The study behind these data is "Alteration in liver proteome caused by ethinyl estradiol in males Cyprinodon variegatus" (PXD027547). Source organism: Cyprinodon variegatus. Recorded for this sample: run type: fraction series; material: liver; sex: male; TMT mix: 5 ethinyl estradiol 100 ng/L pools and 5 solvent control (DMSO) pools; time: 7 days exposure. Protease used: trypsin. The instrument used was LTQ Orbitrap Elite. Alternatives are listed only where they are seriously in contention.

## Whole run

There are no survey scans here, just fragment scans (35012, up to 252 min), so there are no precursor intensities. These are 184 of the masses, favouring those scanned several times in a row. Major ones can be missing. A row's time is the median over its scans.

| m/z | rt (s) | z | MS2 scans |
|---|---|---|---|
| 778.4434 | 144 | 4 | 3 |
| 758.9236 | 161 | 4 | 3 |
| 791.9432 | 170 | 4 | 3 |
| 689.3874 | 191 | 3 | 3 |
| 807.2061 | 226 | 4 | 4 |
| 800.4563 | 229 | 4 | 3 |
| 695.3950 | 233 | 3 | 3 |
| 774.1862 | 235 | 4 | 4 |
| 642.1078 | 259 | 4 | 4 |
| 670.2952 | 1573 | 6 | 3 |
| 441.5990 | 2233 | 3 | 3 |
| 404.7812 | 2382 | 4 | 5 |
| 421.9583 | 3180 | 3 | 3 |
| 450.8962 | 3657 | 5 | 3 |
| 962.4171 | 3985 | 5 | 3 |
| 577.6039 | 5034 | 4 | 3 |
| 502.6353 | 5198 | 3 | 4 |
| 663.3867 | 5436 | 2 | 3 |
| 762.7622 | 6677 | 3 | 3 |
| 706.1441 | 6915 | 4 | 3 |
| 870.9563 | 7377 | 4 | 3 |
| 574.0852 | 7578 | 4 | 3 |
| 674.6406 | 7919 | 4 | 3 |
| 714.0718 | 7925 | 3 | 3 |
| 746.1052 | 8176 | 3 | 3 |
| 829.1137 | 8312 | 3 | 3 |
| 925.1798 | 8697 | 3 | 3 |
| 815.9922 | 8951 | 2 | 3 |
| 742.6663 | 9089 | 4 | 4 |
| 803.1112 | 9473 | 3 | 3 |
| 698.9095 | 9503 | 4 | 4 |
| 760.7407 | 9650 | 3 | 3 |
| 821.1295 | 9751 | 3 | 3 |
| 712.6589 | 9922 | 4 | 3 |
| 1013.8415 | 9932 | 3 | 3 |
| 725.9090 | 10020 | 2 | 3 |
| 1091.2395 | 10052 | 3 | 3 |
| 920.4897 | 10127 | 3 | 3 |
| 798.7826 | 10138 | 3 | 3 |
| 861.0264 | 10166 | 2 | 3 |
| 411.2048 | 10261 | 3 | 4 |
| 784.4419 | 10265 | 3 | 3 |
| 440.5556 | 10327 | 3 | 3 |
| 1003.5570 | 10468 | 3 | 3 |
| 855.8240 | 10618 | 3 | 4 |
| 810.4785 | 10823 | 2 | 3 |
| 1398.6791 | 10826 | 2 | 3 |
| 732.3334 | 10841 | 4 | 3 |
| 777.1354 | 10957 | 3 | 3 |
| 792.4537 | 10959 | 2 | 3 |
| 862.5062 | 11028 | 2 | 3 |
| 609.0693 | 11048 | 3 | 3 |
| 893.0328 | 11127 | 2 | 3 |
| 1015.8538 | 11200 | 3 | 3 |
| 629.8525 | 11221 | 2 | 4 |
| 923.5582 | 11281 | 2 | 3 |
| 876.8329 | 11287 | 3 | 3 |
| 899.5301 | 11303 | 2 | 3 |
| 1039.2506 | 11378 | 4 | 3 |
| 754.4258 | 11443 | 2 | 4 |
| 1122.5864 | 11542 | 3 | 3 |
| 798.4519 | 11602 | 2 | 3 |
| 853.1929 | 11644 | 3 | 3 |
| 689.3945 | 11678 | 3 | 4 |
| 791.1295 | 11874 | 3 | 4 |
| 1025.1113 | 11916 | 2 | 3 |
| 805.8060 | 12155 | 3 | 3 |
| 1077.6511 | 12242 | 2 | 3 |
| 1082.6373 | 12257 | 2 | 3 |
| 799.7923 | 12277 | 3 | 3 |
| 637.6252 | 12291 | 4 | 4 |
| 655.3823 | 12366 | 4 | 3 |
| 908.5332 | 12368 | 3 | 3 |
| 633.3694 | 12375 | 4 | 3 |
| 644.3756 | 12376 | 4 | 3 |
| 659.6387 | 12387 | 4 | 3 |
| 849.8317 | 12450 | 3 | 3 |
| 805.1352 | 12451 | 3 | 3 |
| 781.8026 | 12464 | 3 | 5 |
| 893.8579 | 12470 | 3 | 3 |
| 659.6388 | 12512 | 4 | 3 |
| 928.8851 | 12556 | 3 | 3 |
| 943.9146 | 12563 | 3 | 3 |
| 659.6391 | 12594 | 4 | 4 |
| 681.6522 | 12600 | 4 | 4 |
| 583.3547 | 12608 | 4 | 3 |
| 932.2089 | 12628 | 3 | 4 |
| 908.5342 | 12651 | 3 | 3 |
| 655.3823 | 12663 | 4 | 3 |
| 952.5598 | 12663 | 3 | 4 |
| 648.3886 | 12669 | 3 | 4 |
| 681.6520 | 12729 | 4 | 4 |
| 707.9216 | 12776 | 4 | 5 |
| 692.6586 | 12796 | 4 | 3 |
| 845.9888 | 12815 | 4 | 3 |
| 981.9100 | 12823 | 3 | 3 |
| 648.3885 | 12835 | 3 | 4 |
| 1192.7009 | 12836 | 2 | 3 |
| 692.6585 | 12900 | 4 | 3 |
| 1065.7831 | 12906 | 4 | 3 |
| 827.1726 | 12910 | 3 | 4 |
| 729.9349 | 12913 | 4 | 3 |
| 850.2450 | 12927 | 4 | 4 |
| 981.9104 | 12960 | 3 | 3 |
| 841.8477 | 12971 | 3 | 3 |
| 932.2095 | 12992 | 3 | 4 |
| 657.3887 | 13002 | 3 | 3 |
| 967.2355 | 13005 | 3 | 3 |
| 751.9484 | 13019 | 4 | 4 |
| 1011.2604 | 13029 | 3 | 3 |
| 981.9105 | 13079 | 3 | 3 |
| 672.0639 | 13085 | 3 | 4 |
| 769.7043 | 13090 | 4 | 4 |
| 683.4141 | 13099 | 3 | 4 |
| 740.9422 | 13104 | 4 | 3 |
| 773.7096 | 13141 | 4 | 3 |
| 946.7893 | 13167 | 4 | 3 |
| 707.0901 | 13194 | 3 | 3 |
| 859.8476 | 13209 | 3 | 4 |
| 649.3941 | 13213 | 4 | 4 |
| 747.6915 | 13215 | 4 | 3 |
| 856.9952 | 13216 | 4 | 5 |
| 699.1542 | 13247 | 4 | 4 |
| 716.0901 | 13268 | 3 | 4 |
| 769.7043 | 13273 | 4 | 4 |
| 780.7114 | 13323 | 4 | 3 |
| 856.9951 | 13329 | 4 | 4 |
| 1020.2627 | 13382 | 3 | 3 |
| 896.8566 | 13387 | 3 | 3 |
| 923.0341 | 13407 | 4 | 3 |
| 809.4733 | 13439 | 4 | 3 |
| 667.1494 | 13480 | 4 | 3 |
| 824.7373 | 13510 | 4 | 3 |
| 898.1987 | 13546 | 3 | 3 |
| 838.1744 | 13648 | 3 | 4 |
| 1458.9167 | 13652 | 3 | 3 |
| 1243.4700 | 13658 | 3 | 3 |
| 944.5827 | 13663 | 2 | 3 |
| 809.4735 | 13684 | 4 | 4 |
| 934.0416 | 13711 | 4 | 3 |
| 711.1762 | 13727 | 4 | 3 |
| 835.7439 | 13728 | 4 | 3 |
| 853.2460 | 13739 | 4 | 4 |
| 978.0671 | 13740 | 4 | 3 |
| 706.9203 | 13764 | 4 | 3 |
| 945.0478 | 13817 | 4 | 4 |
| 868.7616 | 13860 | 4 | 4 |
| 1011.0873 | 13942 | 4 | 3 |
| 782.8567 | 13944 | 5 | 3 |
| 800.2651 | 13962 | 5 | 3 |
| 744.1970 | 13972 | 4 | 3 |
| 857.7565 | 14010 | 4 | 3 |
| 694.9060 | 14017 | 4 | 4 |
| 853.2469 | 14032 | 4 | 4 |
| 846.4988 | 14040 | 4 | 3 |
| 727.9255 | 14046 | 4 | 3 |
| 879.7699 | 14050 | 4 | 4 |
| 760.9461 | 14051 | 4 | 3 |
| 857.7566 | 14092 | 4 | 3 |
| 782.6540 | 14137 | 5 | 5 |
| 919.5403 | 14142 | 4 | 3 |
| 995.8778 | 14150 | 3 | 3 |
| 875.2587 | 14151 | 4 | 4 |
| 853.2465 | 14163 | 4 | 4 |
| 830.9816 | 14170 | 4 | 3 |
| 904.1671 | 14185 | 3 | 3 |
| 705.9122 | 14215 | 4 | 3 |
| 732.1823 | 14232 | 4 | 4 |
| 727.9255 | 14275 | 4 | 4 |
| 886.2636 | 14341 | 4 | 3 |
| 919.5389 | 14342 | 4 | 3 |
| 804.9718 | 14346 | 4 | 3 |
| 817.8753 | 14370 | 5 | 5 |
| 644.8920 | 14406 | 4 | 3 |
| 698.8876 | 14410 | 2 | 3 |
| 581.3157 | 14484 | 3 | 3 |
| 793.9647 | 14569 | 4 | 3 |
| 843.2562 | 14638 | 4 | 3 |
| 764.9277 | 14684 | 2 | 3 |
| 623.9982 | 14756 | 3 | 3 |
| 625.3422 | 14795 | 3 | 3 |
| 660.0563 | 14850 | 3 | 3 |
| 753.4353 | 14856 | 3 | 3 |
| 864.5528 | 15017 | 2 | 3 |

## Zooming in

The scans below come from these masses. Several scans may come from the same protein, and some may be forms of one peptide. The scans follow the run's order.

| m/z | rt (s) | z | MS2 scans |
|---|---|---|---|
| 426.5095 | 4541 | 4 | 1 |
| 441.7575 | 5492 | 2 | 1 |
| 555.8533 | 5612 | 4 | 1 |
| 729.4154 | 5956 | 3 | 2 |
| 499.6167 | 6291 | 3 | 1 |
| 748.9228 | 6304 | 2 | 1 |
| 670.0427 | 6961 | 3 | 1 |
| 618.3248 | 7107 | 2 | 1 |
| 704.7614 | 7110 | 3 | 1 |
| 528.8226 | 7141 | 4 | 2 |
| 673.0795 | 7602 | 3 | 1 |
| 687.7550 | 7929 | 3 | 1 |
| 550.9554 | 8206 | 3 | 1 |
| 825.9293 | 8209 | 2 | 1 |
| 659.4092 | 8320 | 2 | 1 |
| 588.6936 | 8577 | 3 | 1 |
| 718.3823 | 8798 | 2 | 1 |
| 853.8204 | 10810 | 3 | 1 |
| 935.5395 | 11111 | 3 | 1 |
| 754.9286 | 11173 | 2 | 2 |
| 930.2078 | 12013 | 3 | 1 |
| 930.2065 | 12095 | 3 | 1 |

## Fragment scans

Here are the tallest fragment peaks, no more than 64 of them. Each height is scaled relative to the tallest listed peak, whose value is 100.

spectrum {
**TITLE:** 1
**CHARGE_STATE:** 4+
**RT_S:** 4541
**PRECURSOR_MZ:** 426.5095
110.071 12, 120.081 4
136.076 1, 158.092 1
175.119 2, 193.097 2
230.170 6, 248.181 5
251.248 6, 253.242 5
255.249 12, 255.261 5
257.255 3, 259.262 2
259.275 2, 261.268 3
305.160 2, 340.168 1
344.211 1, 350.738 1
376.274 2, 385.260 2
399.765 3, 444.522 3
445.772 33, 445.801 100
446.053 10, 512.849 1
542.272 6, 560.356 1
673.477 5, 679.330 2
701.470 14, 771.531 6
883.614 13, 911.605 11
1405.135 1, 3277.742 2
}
Matches: {"(tmt)-NK(tmt)PILHGYFR": "very strong"}
From: Maleylacetoacetate isomerase (A0A3Q2EJS9)
Fragment ions:
175.119  y1
542.272  y4
679.330  y5
340.168  y5²⁺
344.211  b1
701.470  b2
399.765  b3²⁺
911.605  b4
512.849  b5²⁺
158.092  y1-NH3
305.160  y2-NH3
673.477  a2
883.614  a4
110.071  Imm-H
120.081  Imm-F
136.076  Imm-Y
230.170  intact tag

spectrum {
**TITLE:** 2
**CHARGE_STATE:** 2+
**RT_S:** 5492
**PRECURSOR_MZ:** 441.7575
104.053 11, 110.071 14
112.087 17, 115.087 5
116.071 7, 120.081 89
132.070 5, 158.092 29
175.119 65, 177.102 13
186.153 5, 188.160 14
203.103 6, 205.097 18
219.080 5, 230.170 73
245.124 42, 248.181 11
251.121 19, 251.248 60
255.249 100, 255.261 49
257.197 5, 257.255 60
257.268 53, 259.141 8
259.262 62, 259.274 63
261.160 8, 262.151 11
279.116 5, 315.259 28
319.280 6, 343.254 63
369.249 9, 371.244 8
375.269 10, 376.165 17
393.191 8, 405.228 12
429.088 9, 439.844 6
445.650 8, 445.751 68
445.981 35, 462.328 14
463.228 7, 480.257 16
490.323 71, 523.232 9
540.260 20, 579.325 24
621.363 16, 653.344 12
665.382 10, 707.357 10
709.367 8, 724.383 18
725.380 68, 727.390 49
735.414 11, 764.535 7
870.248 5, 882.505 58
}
Matches: unknown

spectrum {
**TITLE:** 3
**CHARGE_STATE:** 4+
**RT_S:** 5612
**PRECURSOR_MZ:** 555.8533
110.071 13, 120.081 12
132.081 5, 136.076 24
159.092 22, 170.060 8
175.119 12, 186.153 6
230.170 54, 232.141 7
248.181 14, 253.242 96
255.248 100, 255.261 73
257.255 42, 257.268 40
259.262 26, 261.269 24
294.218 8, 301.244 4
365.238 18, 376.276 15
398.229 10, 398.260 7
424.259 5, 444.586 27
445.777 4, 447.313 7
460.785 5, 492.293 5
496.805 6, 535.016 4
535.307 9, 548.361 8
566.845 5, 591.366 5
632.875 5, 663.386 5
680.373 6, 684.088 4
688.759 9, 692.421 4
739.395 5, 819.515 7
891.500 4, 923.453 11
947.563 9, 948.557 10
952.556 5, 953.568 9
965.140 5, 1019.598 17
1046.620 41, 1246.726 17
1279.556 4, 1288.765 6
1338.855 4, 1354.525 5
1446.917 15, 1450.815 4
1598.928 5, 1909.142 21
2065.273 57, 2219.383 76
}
Matches: {"(tmt)-K(tmt)METALNQLK(tmt)K(tmt)": "strong"}
From: Transaldolase (A0A3Q2DC91)
Fragment ions:
376.276  y1
294.218  b1²⁺
424.259  b3²⁺
948.557  b4
1019.598  b5
566.845  b6²⁺
1246.726  b7
819.515  a3
230.170  intact tag

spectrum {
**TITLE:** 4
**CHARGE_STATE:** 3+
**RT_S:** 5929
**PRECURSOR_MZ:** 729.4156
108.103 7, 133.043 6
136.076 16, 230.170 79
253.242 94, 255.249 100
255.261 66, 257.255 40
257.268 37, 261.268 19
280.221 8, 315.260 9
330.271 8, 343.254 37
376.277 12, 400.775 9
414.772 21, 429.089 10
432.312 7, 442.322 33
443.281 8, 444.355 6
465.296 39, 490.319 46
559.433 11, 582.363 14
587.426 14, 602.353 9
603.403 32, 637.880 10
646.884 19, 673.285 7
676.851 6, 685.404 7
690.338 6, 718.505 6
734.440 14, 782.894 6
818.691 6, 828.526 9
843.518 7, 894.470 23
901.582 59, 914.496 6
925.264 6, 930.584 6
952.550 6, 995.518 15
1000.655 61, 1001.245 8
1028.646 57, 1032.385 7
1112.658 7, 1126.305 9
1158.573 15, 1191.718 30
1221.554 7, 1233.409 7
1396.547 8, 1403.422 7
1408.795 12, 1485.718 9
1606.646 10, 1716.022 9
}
Matches: {"(tmt)-K(tmt)PGSTVYTC(cam)MLNK(tmt)": "very strong"}
From: Sarcosine dehydrogenase, mitochondrial (A0A3Q2FSY5)
Fragment ions:
376.277  y1
490.319  y2
603.403  y3
734.440  y4
894.470  y5
995.518  y6
1158.573  y7
587.426  b1
828.526  b4
414.772  b4²⁺
465.296  b5²⁺
1028.646  b6
1191.718  b7
646.884  b8²⁺
1485.718  y11-NH3
637.880  b8-H2O²⁺
559.433  a1
1000.655  a6
133.043  Imm-C(cam)
136.076  Imm-Y
230.170  intact tag

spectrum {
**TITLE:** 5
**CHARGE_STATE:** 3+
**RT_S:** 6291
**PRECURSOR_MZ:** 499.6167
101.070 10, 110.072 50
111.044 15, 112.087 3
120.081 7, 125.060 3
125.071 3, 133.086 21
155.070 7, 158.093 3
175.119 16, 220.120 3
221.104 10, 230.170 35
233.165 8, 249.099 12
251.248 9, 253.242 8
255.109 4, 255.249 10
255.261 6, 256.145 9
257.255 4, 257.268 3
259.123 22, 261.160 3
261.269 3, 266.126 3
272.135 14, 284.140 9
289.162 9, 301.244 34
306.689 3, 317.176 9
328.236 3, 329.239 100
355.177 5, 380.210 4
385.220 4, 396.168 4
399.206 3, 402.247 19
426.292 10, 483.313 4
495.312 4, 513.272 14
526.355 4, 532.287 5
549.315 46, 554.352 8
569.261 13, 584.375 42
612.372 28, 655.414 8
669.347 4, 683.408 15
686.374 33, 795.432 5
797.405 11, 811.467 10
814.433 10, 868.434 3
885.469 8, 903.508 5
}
Matches: {"(tmt)-VPWAQHFINR": "very strong"}
From: Maleylacetoacetate isomerase (A0A3Q2EJS9)
Fragment ions:
175.119  y1
289.162  y2
402.247  y3
549.315  y4
686.374  y5
814.433  y6
885.469  y7
329.239  b1
426.292  b2
612.372  b3
683.408  b4
811.467  b5
158.093  y1-NH3
272.135  y2-NH3
385.220  y3-NH3
532.287  y4-NH3
669.347  y5-NH3
797.405  y6-NH3
399.206  y6-NH3²⁺
301.244  a1
584.375  a3
655.414  a4
233.165  internal-FI-CO
256.145  internal-PW-CO
261.160  internal-FI
266.126  internal-QH
284.140  internal-PW
355.177  internal-PWA
101.070  Imm-Q
110.072  Imm-H
112.087  Imm-R-NH3
120.081  Imm-F
230.170  intact tag

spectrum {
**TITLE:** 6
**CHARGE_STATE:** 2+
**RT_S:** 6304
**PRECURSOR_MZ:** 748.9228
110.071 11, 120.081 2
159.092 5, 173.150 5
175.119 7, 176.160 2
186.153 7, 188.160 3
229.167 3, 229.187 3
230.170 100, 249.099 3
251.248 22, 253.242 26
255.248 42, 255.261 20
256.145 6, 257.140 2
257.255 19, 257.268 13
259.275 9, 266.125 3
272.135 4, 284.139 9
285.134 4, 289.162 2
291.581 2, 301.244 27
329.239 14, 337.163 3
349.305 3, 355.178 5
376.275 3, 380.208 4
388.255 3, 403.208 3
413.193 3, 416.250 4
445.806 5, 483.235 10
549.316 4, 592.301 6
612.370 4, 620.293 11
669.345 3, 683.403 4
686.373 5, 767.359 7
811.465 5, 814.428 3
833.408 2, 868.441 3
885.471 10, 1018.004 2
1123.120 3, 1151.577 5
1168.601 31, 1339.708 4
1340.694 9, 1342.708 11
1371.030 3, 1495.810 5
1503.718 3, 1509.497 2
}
The same neutral mass as scan 5, at another charge and at about the same time. Shared peaks include scan 5's b4, b5, y1, y2, y4, y5, y6 and y7.
Matches: {"(tmt)-VPWAQHFINR": "very strong"}
From: Maleylacetoacetate isomerase (A0A3Q2EJS9)
Fragment ions:
175.119  y1
289.162  y2
549.316  y4
686.373  y5
814.428  y6
885.471  y7
1168.601  y9
329.239  b1
612.370  b3
683.403  b4
811.465  b5
272.135  y2-NH3
669.345  y5-NH3
868.441  y7-NH3
1151.577  y9-NH3
301.244  a1
337.163  internal-AQH
355.178  internal-PWA
413.193  internal-QHF
483.235  internal-PWAQ
620.293  internal-PWAQH
767.359  internal-PWAQHF
110.071  Imm-H
120.081  Imm-F
159.092  Imm-W
230.170  intact tag

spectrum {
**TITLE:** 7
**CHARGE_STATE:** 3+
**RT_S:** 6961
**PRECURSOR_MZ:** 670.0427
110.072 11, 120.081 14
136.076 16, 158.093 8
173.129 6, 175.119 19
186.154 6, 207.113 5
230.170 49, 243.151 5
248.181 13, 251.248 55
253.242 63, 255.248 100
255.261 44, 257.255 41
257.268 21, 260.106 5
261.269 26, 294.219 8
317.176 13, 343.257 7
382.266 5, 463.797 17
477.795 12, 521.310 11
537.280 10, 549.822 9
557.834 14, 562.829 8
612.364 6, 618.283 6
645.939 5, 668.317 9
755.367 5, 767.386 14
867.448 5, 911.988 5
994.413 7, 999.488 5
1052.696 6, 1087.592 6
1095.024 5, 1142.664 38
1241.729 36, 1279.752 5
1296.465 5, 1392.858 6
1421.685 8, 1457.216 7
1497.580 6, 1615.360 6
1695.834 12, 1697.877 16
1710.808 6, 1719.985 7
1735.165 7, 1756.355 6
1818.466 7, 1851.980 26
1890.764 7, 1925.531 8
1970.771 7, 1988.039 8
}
Matches: {"(tmt)-K(tmt)FGYSTVVMGASFR": "very strong"}
From: Transaldolase (A0A3Q2DC91)
Fragment ions:
175.119  y1
537.280  y5
668.317  y6
767.386  y7
1421.685  y13
294.219  b1²⁺
477.795  b4²⁺
521.310  b5²⁺
1142.664  b6
1241.729  b7
158.093  y1-NH3
562.829  b6-H2O²⁺
612.364  b7-H2O²⁺
260.106  internal-MGA
120.081  Imm-F
136.076  Imm-Y
230.170  intact tag

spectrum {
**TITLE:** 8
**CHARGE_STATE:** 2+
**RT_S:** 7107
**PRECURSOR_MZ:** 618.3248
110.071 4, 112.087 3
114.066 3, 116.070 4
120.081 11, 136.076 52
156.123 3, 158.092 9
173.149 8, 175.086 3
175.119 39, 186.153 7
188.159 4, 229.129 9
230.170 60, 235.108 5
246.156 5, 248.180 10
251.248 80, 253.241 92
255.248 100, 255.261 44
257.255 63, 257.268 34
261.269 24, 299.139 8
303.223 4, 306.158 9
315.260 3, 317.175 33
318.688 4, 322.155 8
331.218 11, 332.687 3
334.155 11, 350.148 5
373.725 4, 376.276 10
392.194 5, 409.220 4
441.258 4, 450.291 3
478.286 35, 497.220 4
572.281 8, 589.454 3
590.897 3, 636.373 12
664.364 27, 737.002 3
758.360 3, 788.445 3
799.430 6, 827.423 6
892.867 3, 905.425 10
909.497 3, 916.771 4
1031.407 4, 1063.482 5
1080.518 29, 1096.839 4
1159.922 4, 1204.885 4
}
Matches: {"(tmt)-TFWYYAR": "very strong"}
From: ATP synthase subunit g (A0A3Q2G031)
Fragment ions:
175.119  y1
246.156  y2
409.220  y3
572.281  y4
758.360  y5
905.425  y6
331.218  b1
478.286  b2
664.364  b3
827.423  b4
158.092  y1-NH3
229.129  y2-NH3
392.194  y3-NH3
303.223  a1
450.291  a2
636.373  a3
799.430  a4
497.220  internal-FWY
112.087  Imm-R-NH3
120.081  Imm-F
136.076  Imm-Y
230.170  intact tag

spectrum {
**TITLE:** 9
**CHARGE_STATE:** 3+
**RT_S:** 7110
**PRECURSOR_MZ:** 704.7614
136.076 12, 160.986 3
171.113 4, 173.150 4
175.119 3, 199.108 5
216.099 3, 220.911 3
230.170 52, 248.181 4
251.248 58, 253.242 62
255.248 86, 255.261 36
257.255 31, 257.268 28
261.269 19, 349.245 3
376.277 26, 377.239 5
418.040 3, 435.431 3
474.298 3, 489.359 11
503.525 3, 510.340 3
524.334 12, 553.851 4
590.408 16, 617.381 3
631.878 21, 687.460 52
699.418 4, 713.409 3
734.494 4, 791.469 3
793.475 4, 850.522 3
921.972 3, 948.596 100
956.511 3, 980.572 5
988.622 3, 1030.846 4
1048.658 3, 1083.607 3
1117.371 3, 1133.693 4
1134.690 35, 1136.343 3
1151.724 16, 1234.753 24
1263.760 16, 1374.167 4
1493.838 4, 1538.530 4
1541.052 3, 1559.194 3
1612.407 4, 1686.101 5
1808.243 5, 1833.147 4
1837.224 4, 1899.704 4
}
Matches: {"(tmt)-FK(tmt)VDVSQYPTIK(tmt)": "very strong"}
From: Maleylacetoacetate isomerase (A0A3Q2EJS9)
Fragment ions:
376.277  y1
489.359  y2
590.408  y3
687.460  y4
850.522  y5
377.239  b1
734.494  b2
948.596  b4
524.334  b5²⁺
1134.690  b6
631.878  b7²⁺
713.409  b8²⁺
349.245  a1
136.076  Imm-Y
230.170  intact tag

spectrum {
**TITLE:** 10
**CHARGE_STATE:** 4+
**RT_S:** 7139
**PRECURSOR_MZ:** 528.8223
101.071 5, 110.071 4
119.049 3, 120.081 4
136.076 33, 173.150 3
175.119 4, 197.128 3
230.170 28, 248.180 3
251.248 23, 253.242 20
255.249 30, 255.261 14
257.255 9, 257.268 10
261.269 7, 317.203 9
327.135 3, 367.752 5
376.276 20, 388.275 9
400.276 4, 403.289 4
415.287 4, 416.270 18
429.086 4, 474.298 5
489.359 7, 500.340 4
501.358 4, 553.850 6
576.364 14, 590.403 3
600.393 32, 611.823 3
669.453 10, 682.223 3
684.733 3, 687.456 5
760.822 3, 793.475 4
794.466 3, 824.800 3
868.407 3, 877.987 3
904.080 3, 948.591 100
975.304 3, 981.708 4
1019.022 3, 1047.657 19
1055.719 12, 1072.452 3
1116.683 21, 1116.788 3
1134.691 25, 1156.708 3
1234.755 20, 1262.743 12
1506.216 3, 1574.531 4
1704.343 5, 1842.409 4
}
Same neutral mass as scan 9, in a different charge state and at about the same time. The peaks in common include that scan's b4, b6, y1, y2, y3 and y4.
Matches: {"(tmt)-FK(tmt)VDVSQYPTIK(tmt)": "very strong"}
From: Maleylacetoacetate isomerase (A0A3Q2EJS9)
Fragment ions:
376.276  y1
489.359  y2
590.403  y3
687.456  y4
367.752  b2²⁺
948.591  b4
1047.657  b5
1134.691  b6
1262.743  b7
669.453  y4-H2O
1116.683  b6-H2O
1234.755  a7
101.071  Imm-Q
120.081  Imm-F
136.076  Imm-Y
230.170  intact tag

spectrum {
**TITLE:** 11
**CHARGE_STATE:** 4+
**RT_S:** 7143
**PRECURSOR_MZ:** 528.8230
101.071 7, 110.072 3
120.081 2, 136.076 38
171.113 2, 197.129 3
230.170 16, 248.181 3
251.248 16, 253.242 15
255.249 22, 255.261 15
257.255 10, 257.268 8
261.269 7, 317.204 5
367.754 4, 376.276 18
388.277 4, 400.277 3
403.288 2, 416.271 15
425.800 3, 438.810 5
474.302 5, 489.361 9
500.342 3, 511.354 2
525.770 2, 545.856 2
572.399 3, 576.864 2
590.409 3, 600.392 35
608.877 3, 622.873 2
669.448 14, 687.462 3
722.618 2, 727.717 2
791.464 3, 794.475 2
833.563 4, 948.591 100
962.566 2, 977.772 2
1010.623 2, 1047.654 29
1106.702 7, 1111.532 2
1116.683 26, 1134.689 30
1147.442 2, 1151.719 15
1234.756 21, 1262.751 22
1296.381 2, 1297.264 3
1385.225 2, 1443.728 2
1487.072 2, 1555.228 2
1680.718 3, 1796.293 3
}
Same neutral mass as scan 9, at another charge. Recurring here: that scan's b4, b6, y1, y2, y3 and y4.
Matches: {"(tmt)-FK(tmt)VDVSQYPTIK(tmt)": "very strong"}
From: Maleylacetoacetate isomerase (A0A3Q2EJS9)
Fragment ions:
376.276  y1
489.361  y2
590.409  y3
687.462  y4
367.754  b2²⁺
833.563  b3
948.591  b4
1047.654  b5
1134.689  b6
1262.751  b7
572.399  y3-H2O
669.448  y4-H2O
1116.683  b6-H2O
622.873  b7-H2O²⁺
1106.702  a6
1234.756  a7
101.071  Imm-Q
120.081  Imm-F
136.076  Imm-Y
230.170  intact tag

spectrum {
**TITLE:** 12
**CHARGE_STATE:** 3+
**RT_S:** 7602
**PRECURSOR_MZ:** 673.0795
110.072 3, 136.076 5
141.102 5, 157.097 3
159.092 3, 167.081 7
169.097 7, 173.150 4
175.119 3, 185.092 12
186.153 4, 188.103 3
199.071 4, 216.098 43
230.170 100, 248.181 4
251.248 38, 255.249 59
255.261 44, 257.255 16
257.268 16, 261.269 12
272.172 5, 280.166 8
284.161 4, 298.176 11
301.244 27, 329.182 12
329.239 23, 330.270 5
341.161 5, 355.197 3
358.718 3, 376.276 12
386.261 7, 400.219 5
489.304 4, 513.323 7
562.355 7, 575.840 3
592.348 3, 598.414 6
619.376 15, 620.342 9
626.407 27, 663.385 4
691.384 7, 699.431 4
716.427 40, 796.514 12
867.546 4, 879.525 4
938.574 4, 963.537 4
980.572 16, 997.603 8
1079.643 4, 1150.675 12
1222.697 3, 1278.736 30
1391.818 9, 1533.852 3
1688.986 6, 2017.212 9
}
Matches: {"(tmt)-VPSLIGAAVTYSK(tmt)PR": "very strong"}
From: ATP synthase subunit g (A0A3Q2G031)
Fragment ions:
175.119  y1
272.172  y2
879.525  y5
980.572  y6
1079.643  y7
1150.675  y8
575.840  y8²⁺
1278.736  y10
1391.818  y11
1688.986  y14
329.239  b1
513.323  b3
626.407  b4
796.514  b6
867.546  b7
699.431  y4-NH3
963.537  y6-NH3
301.244  a1
598.414  a4
2017.212  p
280.166  internal-PSL-H2O
298.176  internal-PSL
136.076  Imm-Y
230.170  intact tag

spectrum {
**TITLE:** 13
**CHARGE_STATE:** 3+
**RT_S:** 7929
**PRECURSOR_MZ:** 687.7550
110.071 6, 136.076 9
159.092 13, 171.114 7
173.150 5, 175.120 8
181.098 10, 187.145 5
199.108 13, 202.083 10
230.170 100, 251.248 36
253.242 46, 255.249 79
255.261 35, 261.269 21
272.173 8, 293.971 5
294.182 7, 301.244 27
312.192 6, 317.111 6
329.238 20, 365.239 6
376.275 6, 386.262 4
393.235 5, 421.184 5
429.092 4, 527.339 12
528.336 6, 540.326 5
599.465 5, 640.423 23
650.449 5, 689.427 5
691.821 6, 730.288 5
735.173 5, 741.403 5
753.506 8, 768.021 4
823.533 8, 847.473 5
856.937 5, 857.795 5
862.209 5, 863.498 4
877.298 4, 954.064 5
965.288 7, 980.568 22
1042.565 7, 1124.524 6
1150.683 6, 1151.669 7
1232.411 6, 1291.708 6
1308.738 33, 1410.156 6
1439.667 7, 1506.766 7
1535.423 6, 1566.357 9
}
Matches: {"(tmt)-VPTLLSAAVTYSK(tmt)PR": "very strong"}
From: a variant or close relative of ATP synthase subunit g (A0A3Q2G031)
Fragment ions:
175.120  y1
272.173  y2
980.568  y6
540.326  y7²⁺
1150.683  y8
1308.738  y10
329.238  b1
527.339  b3
640.423  b4
753.506  b5
1291.708  y10-NH3
301.244  a1
294.182  internal-PTL-H2O
312.192  internal-PTL
136.076  Imm-Y
230.170  intact tag

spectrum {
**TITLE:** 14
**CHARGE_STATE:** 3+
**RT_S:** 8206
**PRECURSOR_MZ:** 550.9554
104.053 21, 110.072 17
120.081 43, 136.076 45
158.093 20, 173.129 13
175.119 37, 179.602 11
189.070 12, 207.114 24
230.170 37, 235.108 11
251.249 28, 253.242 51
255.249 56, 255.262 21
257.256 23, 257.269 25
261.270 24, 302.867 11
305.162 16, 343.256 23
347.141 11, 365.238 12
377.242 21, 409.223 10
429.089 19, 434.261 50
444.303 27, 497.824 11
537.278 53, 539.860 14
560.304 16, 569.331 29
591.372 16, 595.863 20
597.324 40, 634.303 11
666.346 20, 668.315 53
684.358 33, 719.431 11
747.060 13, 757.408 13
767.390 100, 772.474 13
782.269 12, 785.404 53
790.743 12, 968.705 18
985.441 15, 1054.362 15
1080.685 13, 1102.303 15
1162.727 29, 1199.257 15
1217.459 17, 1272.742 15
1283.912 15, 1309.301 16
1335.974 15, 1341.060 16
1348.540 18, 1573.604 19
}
Relative to scan 7, this peptide measures about 357.26 Da lighter. Recurring here: scan 7's y1, y5, y6 and y7. Moved by the same mass: scan 7's b6 to 785.404 (b5 here).
Matches: {"(tmt)-FGYSTVVMGASFR": "very strong"}
From: Transaldolase (A0A3Q2DC91)
Fragment ions:
175.119  y1
409.223  y3
537.278  y5
668.315  y6
767.390  y7
377.242  b1
434.261  b2
597.324  b3
684.358  b4
785.404  b5
158.093  y1-NH3
305.162  y2-NH3
666.346  b4-H2O
569.331  a3
757.408  a5
189.070  internal-MG
207.114  internal-SF-CO
235.108  internal-SF
347.141  internal-MGAS
104.053  Imm-M
120.081  Imm-F
136.076  Imm-Y
230.170  intact tag

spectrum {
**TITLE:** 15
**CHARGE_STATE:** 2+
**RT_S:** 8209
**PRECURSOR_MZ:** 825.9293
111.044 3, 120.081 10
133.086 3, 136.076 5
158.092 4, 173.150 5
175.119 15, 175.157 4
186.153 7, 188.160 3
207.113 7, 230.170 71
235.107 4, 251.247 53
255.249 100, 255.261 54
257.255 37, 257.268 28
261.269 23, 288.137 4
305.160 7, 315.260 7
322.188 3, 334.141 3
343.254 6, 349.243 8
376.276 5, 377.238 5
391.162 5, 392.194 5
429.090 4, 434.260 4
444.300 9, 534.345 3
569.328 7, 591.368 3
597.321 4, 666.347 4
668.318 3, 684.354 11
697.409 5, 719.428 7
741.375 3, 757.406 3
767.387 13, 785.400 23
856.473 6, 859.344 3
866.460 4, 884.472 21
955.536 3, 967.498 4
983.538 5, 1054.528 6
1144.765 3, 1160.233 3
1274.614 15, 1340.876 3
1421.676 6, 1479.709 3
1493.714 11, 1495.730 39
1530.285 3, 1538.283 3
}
Same neutral mass as scan 14, in a different charge state and at about the same time. Recurring here: that scan's b1, b2, b3, b4, b5, y1, y6 and y7.
Matches: {"(tmt)-FGYSTVVMGASFR": "very strong"}
From: Transaldolase (A0A3Q2DC91)
Fragment ions:
175.119  y1
322.188  y2
668.318  y6
767.387  y7
866.460  y8
967.498  y9
1054.528  y10
1274.614  y12
377.238  b1
434.260  b2
597.321  b3
684.354  b4
785.400  b5
884.472  b6
983.538  b7
158.092  y1-NH3
305.160  y2-NH3
392.194  y3-NH3
666.347  b4-H2O
349.243  a1
569.328  a3
757.406  a5
856.473  a6
288.137  internal-VMG
120.081  Imm-F
136.076  Imm-Y
230.170  intact tag
Likely co-fragmented peptide: (tmt)-LTFQFSYGTK(tmt), 2+, precursor 825.47. Ions: y1 376.276, b2 444.300, y3 534.345, b3 591.368, y4 697.409, b4 719.428

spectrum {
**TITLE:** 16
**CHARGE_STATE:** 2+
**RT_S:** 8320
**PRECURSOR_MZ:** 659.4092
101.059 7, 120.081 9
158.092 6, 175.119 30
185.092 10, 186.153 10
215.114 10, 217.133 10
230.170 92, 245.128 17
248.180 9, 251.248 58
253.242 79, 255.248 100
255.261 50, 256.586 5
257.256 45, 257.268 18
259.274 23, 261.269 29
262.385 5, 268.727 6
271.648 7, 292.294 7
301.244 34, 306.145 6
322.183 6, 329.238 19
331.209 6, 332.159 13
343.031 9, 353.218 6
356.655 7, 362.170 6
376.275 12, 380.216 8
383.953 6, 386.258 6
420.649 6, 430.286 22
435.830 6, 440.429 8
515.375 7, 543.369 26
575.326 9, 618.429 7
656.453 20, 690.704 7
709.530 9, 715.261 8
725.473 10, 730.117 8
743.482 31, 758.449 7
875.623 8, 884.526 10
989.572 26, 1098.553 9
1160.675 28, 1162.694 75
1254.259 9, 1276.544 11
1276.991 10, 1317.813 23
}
Matches: {"(tmt)-VTLISPFVGR": "very strong"}
From: Transaldolase (A0A3Q2DC91)
Fragment ions:
175.119  y1
331.209  y3
575.326  y5
989.572  y9
329.238  b1
430.286  b2
543.369  b3
656.453  b4
743.482  b5
158.092  y1-NH3
215.114  y2-NH3
725.473  b5-H2O
301.244  a1
515.375  a3
1317.813  p
332.159  internal-SPF
120.081  Imm-F
230.170  intact tag

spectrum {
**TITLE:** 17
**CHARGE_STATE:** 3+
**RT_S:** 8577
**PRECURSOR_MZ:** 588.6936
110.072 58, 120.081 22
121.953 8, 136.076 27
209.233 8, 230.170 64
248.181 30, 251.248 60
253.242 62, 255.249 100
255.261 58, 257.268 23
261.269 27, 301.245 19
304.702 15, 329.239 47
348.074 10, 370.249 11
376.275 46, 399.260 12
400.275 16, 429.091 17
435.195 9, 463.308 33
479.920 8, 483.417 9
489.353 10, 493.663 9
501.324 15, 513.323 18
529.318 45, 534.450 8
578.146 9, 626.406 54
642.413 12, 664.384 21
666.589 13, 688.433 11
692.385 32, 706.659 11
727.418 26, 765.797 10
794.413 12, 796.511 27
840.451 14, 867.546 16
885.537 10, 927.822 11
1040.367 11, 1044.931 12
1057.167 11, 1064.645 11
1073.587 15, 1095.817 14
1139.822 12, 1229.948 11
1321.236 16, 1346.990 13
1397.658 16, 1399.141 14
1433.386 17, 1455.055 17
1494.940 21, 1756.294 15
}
Relative to scan 12, the neutral mass is about 253.16 Da lighter. The peaks in common include scan 12's b1, b3, b4, b6 and b7. Moved by the same mass: scan 12's y6 to 727.418 (y4 here).
Matches: {"(tmt)-VPSLIGAAVTYSK(tmt)": "very strong"}
From: ATP synthase subunit g (A0A3Q2G031)
Fragment ions:
376.275  y1
463.308  y2
727.418  y4
329.239  b1
513.323  b3
626.406  b4
796.511  b6
867.546  b7
301.245  a1
136.076  Imm-Y
230.170  intact tag

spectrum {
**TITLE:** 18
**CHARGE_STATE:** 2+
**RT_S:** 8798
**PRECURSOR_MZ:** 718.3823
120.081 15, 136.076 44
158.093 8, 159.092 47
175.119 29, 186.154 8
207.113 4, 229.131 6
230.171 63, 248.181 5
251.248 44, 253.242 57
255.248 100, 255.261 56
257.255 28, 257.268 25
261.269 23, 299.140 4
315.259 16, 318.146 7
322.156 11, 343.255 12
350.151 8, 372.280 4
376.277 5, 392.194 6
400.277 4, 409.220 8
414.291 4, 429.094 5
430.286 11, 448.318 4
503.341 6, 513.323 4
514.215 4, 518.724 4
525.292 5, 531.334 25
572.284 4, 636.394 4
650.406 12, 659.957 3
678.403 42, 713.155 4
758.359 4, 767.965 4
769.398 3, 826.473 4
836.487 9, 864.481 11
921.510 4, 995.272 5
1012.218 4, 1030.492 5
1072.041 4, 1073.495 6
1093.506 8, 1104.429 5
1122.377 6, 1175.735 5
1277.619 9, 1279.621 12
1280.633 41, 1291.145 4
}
Compared with scan 8, the neutral mass is about 200.12 Da heavier. Shared peaks include that scan's y1, y3, y4 and y5. Moved by the same mass: scan 8's b1 to 531.334 (b3 here), b2 to 678.403 (b4 here), b3 to 864.481 (b5 here).
Matches: {"(tmt)-LSTFWYYAR": "very strong"}
From: ATP synthase subunit g (A0A3Q2G031)
Fragment ions:
175.119  y1
409.220  y3
572.284  y4
758.359  y5
1093.506  y8
343.255  b1
430.286  b2
531.334  b3
678.403  b4
864.481  b5
158.093  y1-NH3
229.131  y2-NH3
392.194  y3-NH3
513.323  b3-H2O
315.259  a1
503.341  a3
650.406  a4
836.487  a5
120.081  Imm-F
136.076  Imm-Y
159.092  Imm-W
230.171  intact tag

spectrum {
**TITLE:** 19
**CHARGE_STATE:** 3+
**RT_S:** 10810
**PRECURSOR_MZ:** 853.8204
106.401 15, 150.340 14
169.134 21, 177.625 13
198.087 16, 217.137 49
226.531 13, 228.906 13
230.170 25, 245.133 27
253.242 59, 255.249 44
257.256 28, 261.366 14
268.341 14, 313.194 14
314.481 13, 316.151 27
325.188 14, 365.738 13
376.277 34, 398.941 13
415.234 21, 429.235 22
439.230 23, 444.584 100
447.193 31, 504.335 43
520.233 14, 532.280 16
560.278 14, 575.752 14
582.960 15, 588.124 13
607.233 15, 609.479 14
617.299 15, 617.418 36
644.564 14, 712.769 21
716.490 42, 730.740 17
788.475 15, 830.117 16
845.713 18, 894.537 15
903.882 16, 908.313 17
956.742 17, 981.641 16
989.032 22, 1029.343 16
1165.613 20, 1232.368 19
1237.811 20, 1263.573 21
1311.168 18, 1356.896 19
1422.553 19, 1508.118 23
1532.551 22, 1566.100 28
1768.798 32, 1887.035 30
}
Matches: {"MISDLIASGIQPVQNLYVLQK(tmt)": "strong"}
From: Maleylacetoacetate isomerase (A0A3Q2EJS9)
Fragment ions:
376.277  y1
504.335  y2
617.418  y3
716.490  y4
245.133  b2
447.193  b4
560.278  b5
217.137  a2
532.280  a5
230.170  intact tag

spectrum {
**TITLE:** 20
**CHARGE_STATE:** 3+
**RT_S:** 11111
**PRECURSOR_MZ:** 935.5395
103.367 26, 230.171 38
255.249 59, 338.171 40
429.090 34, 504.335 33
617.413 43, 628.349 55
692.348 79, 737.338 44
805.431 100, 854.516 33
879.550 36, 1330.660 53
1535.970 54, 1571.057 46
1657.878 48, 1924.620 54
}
Against scan 19, the neutral mass is about 245.16 Da heavier. Recurring here: scan 19's y2 and y3. Shifted by that mass: scan 19's b4 to 692.348, b5 to 805.431.
Matches: {"(tmt)-M(ox)ISDLIASGIQPVQNLYVLQK(tmt)": "strong"}
From: Maleylacetoacetate isomerase (A0A3Q2EJS9)
Fragment ions:
504.335  y2
617.413  y3
879.550  y5
692.348  b4
805.431  b5
628.349  b4-CH4SO
854.516  b6-CH4SO
230.171  intact tag

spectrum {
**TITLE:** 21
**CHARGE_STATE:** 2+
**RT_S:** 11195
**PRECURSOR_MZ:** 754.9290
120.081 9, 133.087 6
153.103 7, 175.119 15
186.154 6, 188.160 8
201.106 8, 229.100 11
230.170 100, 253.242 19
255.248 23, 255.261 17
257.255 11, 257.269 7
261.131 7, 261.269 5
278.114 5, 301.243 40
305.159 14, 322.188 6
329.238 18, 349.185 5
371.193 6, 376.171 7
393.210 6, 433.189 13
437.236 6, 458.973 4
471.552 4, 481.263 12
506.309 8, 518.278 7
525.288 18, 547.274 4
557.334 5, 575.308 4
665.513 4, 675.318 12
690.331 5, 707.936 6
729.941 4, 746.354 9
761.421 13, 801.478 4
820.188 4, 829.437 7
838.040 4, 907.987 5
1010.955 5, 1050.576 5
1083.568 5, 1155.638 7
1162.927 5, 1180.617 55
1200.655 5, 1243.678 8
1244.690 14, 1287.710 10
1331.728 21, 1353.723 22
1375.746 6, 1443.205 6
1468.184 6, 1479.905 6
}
Matches: {"(tmt)-VPMFGLEAIFR": "very strong"}
From: Sarcosine dehydrogenase, mitochondrial (A0A3Q2FSY5)
Fragment ions:
175.119  y1
322.188  y2
506.309  y4
1083.568  y9
1180.617  y10
329.238  b1
557.334  b3
761.421  b5
305.159  y2-NH3
301.243  a1
371.193  internal-GLEA
376.171  internal-PMF
433.189  internal-PMFG
675.318  internal-PMFGLE
120.081  Imm-F
230.170  intact tag

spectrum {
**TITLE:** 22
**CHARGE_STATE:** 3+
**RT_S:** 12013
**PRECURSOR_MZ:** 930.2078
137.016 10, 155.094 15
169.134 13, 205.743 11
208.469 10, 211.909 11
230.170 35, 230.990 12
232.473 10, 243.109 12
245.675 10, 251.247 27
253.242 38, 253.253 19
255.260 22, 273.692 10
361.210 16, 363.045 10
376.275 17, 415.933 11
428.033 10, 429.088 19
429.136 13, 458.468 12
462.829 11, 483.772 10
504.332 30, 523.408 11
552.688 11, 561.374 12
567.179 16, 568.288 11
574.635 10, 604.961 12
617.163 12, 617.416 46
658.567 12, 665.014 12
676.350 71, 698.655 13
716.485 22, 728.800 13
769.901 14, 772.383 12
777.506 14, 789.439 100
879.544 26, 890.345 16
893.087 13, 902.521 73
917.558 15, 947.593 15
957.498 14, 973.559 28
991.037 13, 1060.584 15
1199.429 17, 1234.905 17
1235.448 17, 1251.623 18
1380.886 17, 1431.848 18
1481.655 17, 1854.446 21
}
Against scan 19, the neutral mass is about 229.16 Da heavier. The peaks in common include scan 19's y1, y2, y3 and y4. Shifted by that mass: that scan's b4 to 676.350, b5 to 789.439.
Matches: {"(tmt)-MISDLIASGIQPVQNLYVLQK(tmt)": "very strong"}
From: Maleylacetoacetate isomerase (A0A3Q2EJS9)
Fragment ions:
376.275  y1
504.332  y2
617.416  y3
716.485  y4
879.544  y5
361.210  b1
676.350  b4
789.439  b5
902.521  b6
973.559  b7
1060.584  b8
230.170  intact tag

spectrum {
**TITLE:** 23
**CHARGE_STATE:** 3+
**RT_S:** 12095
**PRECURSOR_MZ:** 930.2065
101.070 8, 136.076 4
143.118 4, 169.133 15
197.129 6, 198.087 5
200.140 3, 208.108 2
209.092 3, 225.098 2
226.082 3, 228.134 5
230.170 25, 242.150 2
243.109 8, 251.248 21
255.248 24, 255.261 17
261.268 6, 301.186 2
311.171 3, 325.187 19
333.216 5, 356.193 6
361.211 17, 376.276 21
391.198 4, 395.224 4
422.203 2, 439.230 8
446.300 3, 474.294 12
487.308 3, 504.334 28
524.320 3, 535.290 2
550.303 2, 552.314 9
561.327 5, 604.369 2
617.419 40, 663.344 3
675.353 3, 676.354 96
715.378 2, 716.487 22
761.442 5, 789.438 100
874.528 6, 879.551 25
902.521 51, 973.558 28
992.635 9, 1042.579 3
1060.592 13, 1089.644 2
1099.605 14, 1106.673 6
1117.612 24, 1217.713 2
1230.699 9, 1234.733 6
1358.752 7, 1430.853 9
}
Same precursor as scan 22. Recurring here: that scan's b6, b7, b8, y1, y2, y3, y4 and y5.
Matches: {"(tmt)-MISDLIASGIQPVQNLYVLQK(tmt)": "very strong"}
From: Maleylacetoacetate isomerase (A0A3Q2EJS9)
Fragment ions:
376.276  y1
504.334  y2
617.419  y3
716.487  y4
879.551  y5
992.635  y6
1106.673  y7
1234.733  y8
1430.853  y10
361.211  b1
474.294  b2
561.327  b3
676.354  b4
789.438  b5
902.521  b6
973.558  b7
1060.592  b8
1117.612  b9
1230.699  b10
1358.752  b11
487.308  y2-NH3
1089.644  y7-NH3
1217.713  y8-NH3
1042.579  b8-H2O
1099.605  b9-H2O
333.216  a1
446.300  a2
761.442  a5
874.528  a6
169.133  internal-PV-CO
197.129  internal-PV
200.140  internal-VQ-CO
228.134  internal-VQ
242.150  internal-IQ
243.109  internal-QN
325.187  internal-QPV
356.193  internal-QNL
391.198  internal-NLY
439.230  internal-PVQN
552.314  internal-PVQNL
715.378  internal-PVQNLY
101.070  Imm-Q
136.076  Imm-Y
230.170  intact tag

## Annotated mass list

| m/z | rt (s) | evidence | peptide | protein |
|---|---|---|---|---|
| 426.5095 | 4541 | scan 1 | (tmt)-NK(tmt)PILHGYFR | Maleylacetoacetate isomerase (A0A3Q2EJS9) |
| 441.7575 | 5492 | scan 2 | unknown | - |
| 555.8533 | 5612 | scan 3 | (tmt)-K(tmt)METALNQLK(tmt)K(tmt) | Transaldolase (A0A3Q2DC91) |
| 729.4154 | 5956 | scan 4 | (tmt)-K(tmt)PGSTVYTC(cam)MLNK(tmt) | Sarcosine dehydrogenase, mitochondrial (A0A3Q2FSY5) |
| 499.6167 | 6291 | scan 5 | (tmt)-VPWAQHFINR | Maleylacetoacetate isomerase (A0A3Q2EJS9) |
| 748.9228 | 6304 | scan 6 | (tmt)-VPWAQHFINR | Maleylacetoacetate isomerase (A0A3Q2EJS9) |
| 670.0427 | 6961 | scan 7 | (tmt)-K(tmt)FGYSTVVMGASFR | Transaldolase (A0A3Q2DC91) |
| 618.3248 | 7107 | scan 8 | (tmt)-TFWYYAR | ATP synthase subunit g (A0A3Q2G031) |
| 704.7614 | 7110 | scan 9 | (tmt)-FK(tmt)VDVSQYPTIK(tmt) | Maleylacetoacetate isomerase (A0A3Q2EJS9) |
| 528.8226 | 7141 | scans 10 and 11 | (tmt)-FK(tmt)VDVSQYPTIK(tmt) | Maleylacetoacetate isomerase (A0A3Q2EJS9) |
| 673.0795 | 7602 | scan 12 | (tmt)-VPSLIGAAVTYSK(tmt)PR | ATP synthase subunit g (A0A3Q2G031) |
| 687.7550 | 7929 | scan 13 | (tmt)-VPTLLSAAVTYSK(tmt)PR | a variant or close relative of ATP synthase subunit g (A0A3Q2G031) |
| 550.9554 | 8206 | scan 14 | (tmt)-FGYSTVVMGASFR | Transaldolase (A0A3Q2DC91) |
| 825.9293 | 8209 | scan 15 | (tmt)-FGYSTVVMGASFR | Transaldolase (A0A3Q2DC91) |
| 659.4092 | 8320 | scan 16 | (tmt)-VTLISPFVGR | Transaldolase (A0A3Q2DC91) |
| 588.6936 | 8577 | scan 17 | (tmt)-VPSLIGAAVTYSK(tmt) | ATP synthase subunit g (A0A3Q2G031) |
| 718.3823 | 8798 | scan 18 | (tmt)-LSTFWYYAR | ATP synthase subunit g (A0A3Q2G031) |
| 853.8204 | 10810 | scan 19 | MISDLIASGIQPVQNLYVLQK(tmt) | Maleylacetoacetate isomerase (A0A3Q2EJS9) |
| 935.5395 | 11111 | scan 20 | (tmt)-M(ox)ISDLIASGIQPVQNLYVLQK(tmt) | Maleylacetoacetate isomerase (A0A3Q2EJS9) |
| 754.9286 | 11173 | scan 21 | (tmt)-VPMFGLEAIFR | Sarcosine dehydrogenase, mitochondrial (A0A3Q2FSY5) |
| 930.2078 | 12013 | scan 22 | (tmt)-MISDLIASGIQPVQNLYVLQK(tmt) | Maleylacetoacetate isomerase (A0A3Q2EJS9) |
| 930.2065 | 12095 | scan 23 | (tmt)-MISDLIASGIQPVQNLYVLQK(tmt) | Maleylacetoacetate isomerase (A0A3Q2EJS9) |

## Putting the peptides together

- Scans 1, 5, 6, 9, 10, 11, 19, 20, 22 and 23: 4 peptides of Maleylacetoacetate isomerase (A0A3Q2EJS9). These scans cover residues 5-14, 102-122, 128-137 and 176-187 of its 216 residues.
- Scans 3, 7, 14, 15 and 16: 4 peptides of Transaldolase (A0A3Q2DC91). These scans cover residues 11-21, 184-193 and 227-240 of its 375 residues.
- Scans 4 and 21: 2 peptides of Sarcosine dehydrogenase, mitochondrial (A0A3Q2FSY5). These scans cover residues 598-610 and 831-841 of its 916 residues.
- Scans 8, 12, 13, 17 and 18: 5 peptides of ATP synthase subunit g (A0A3Q2G031) or of its close relatives.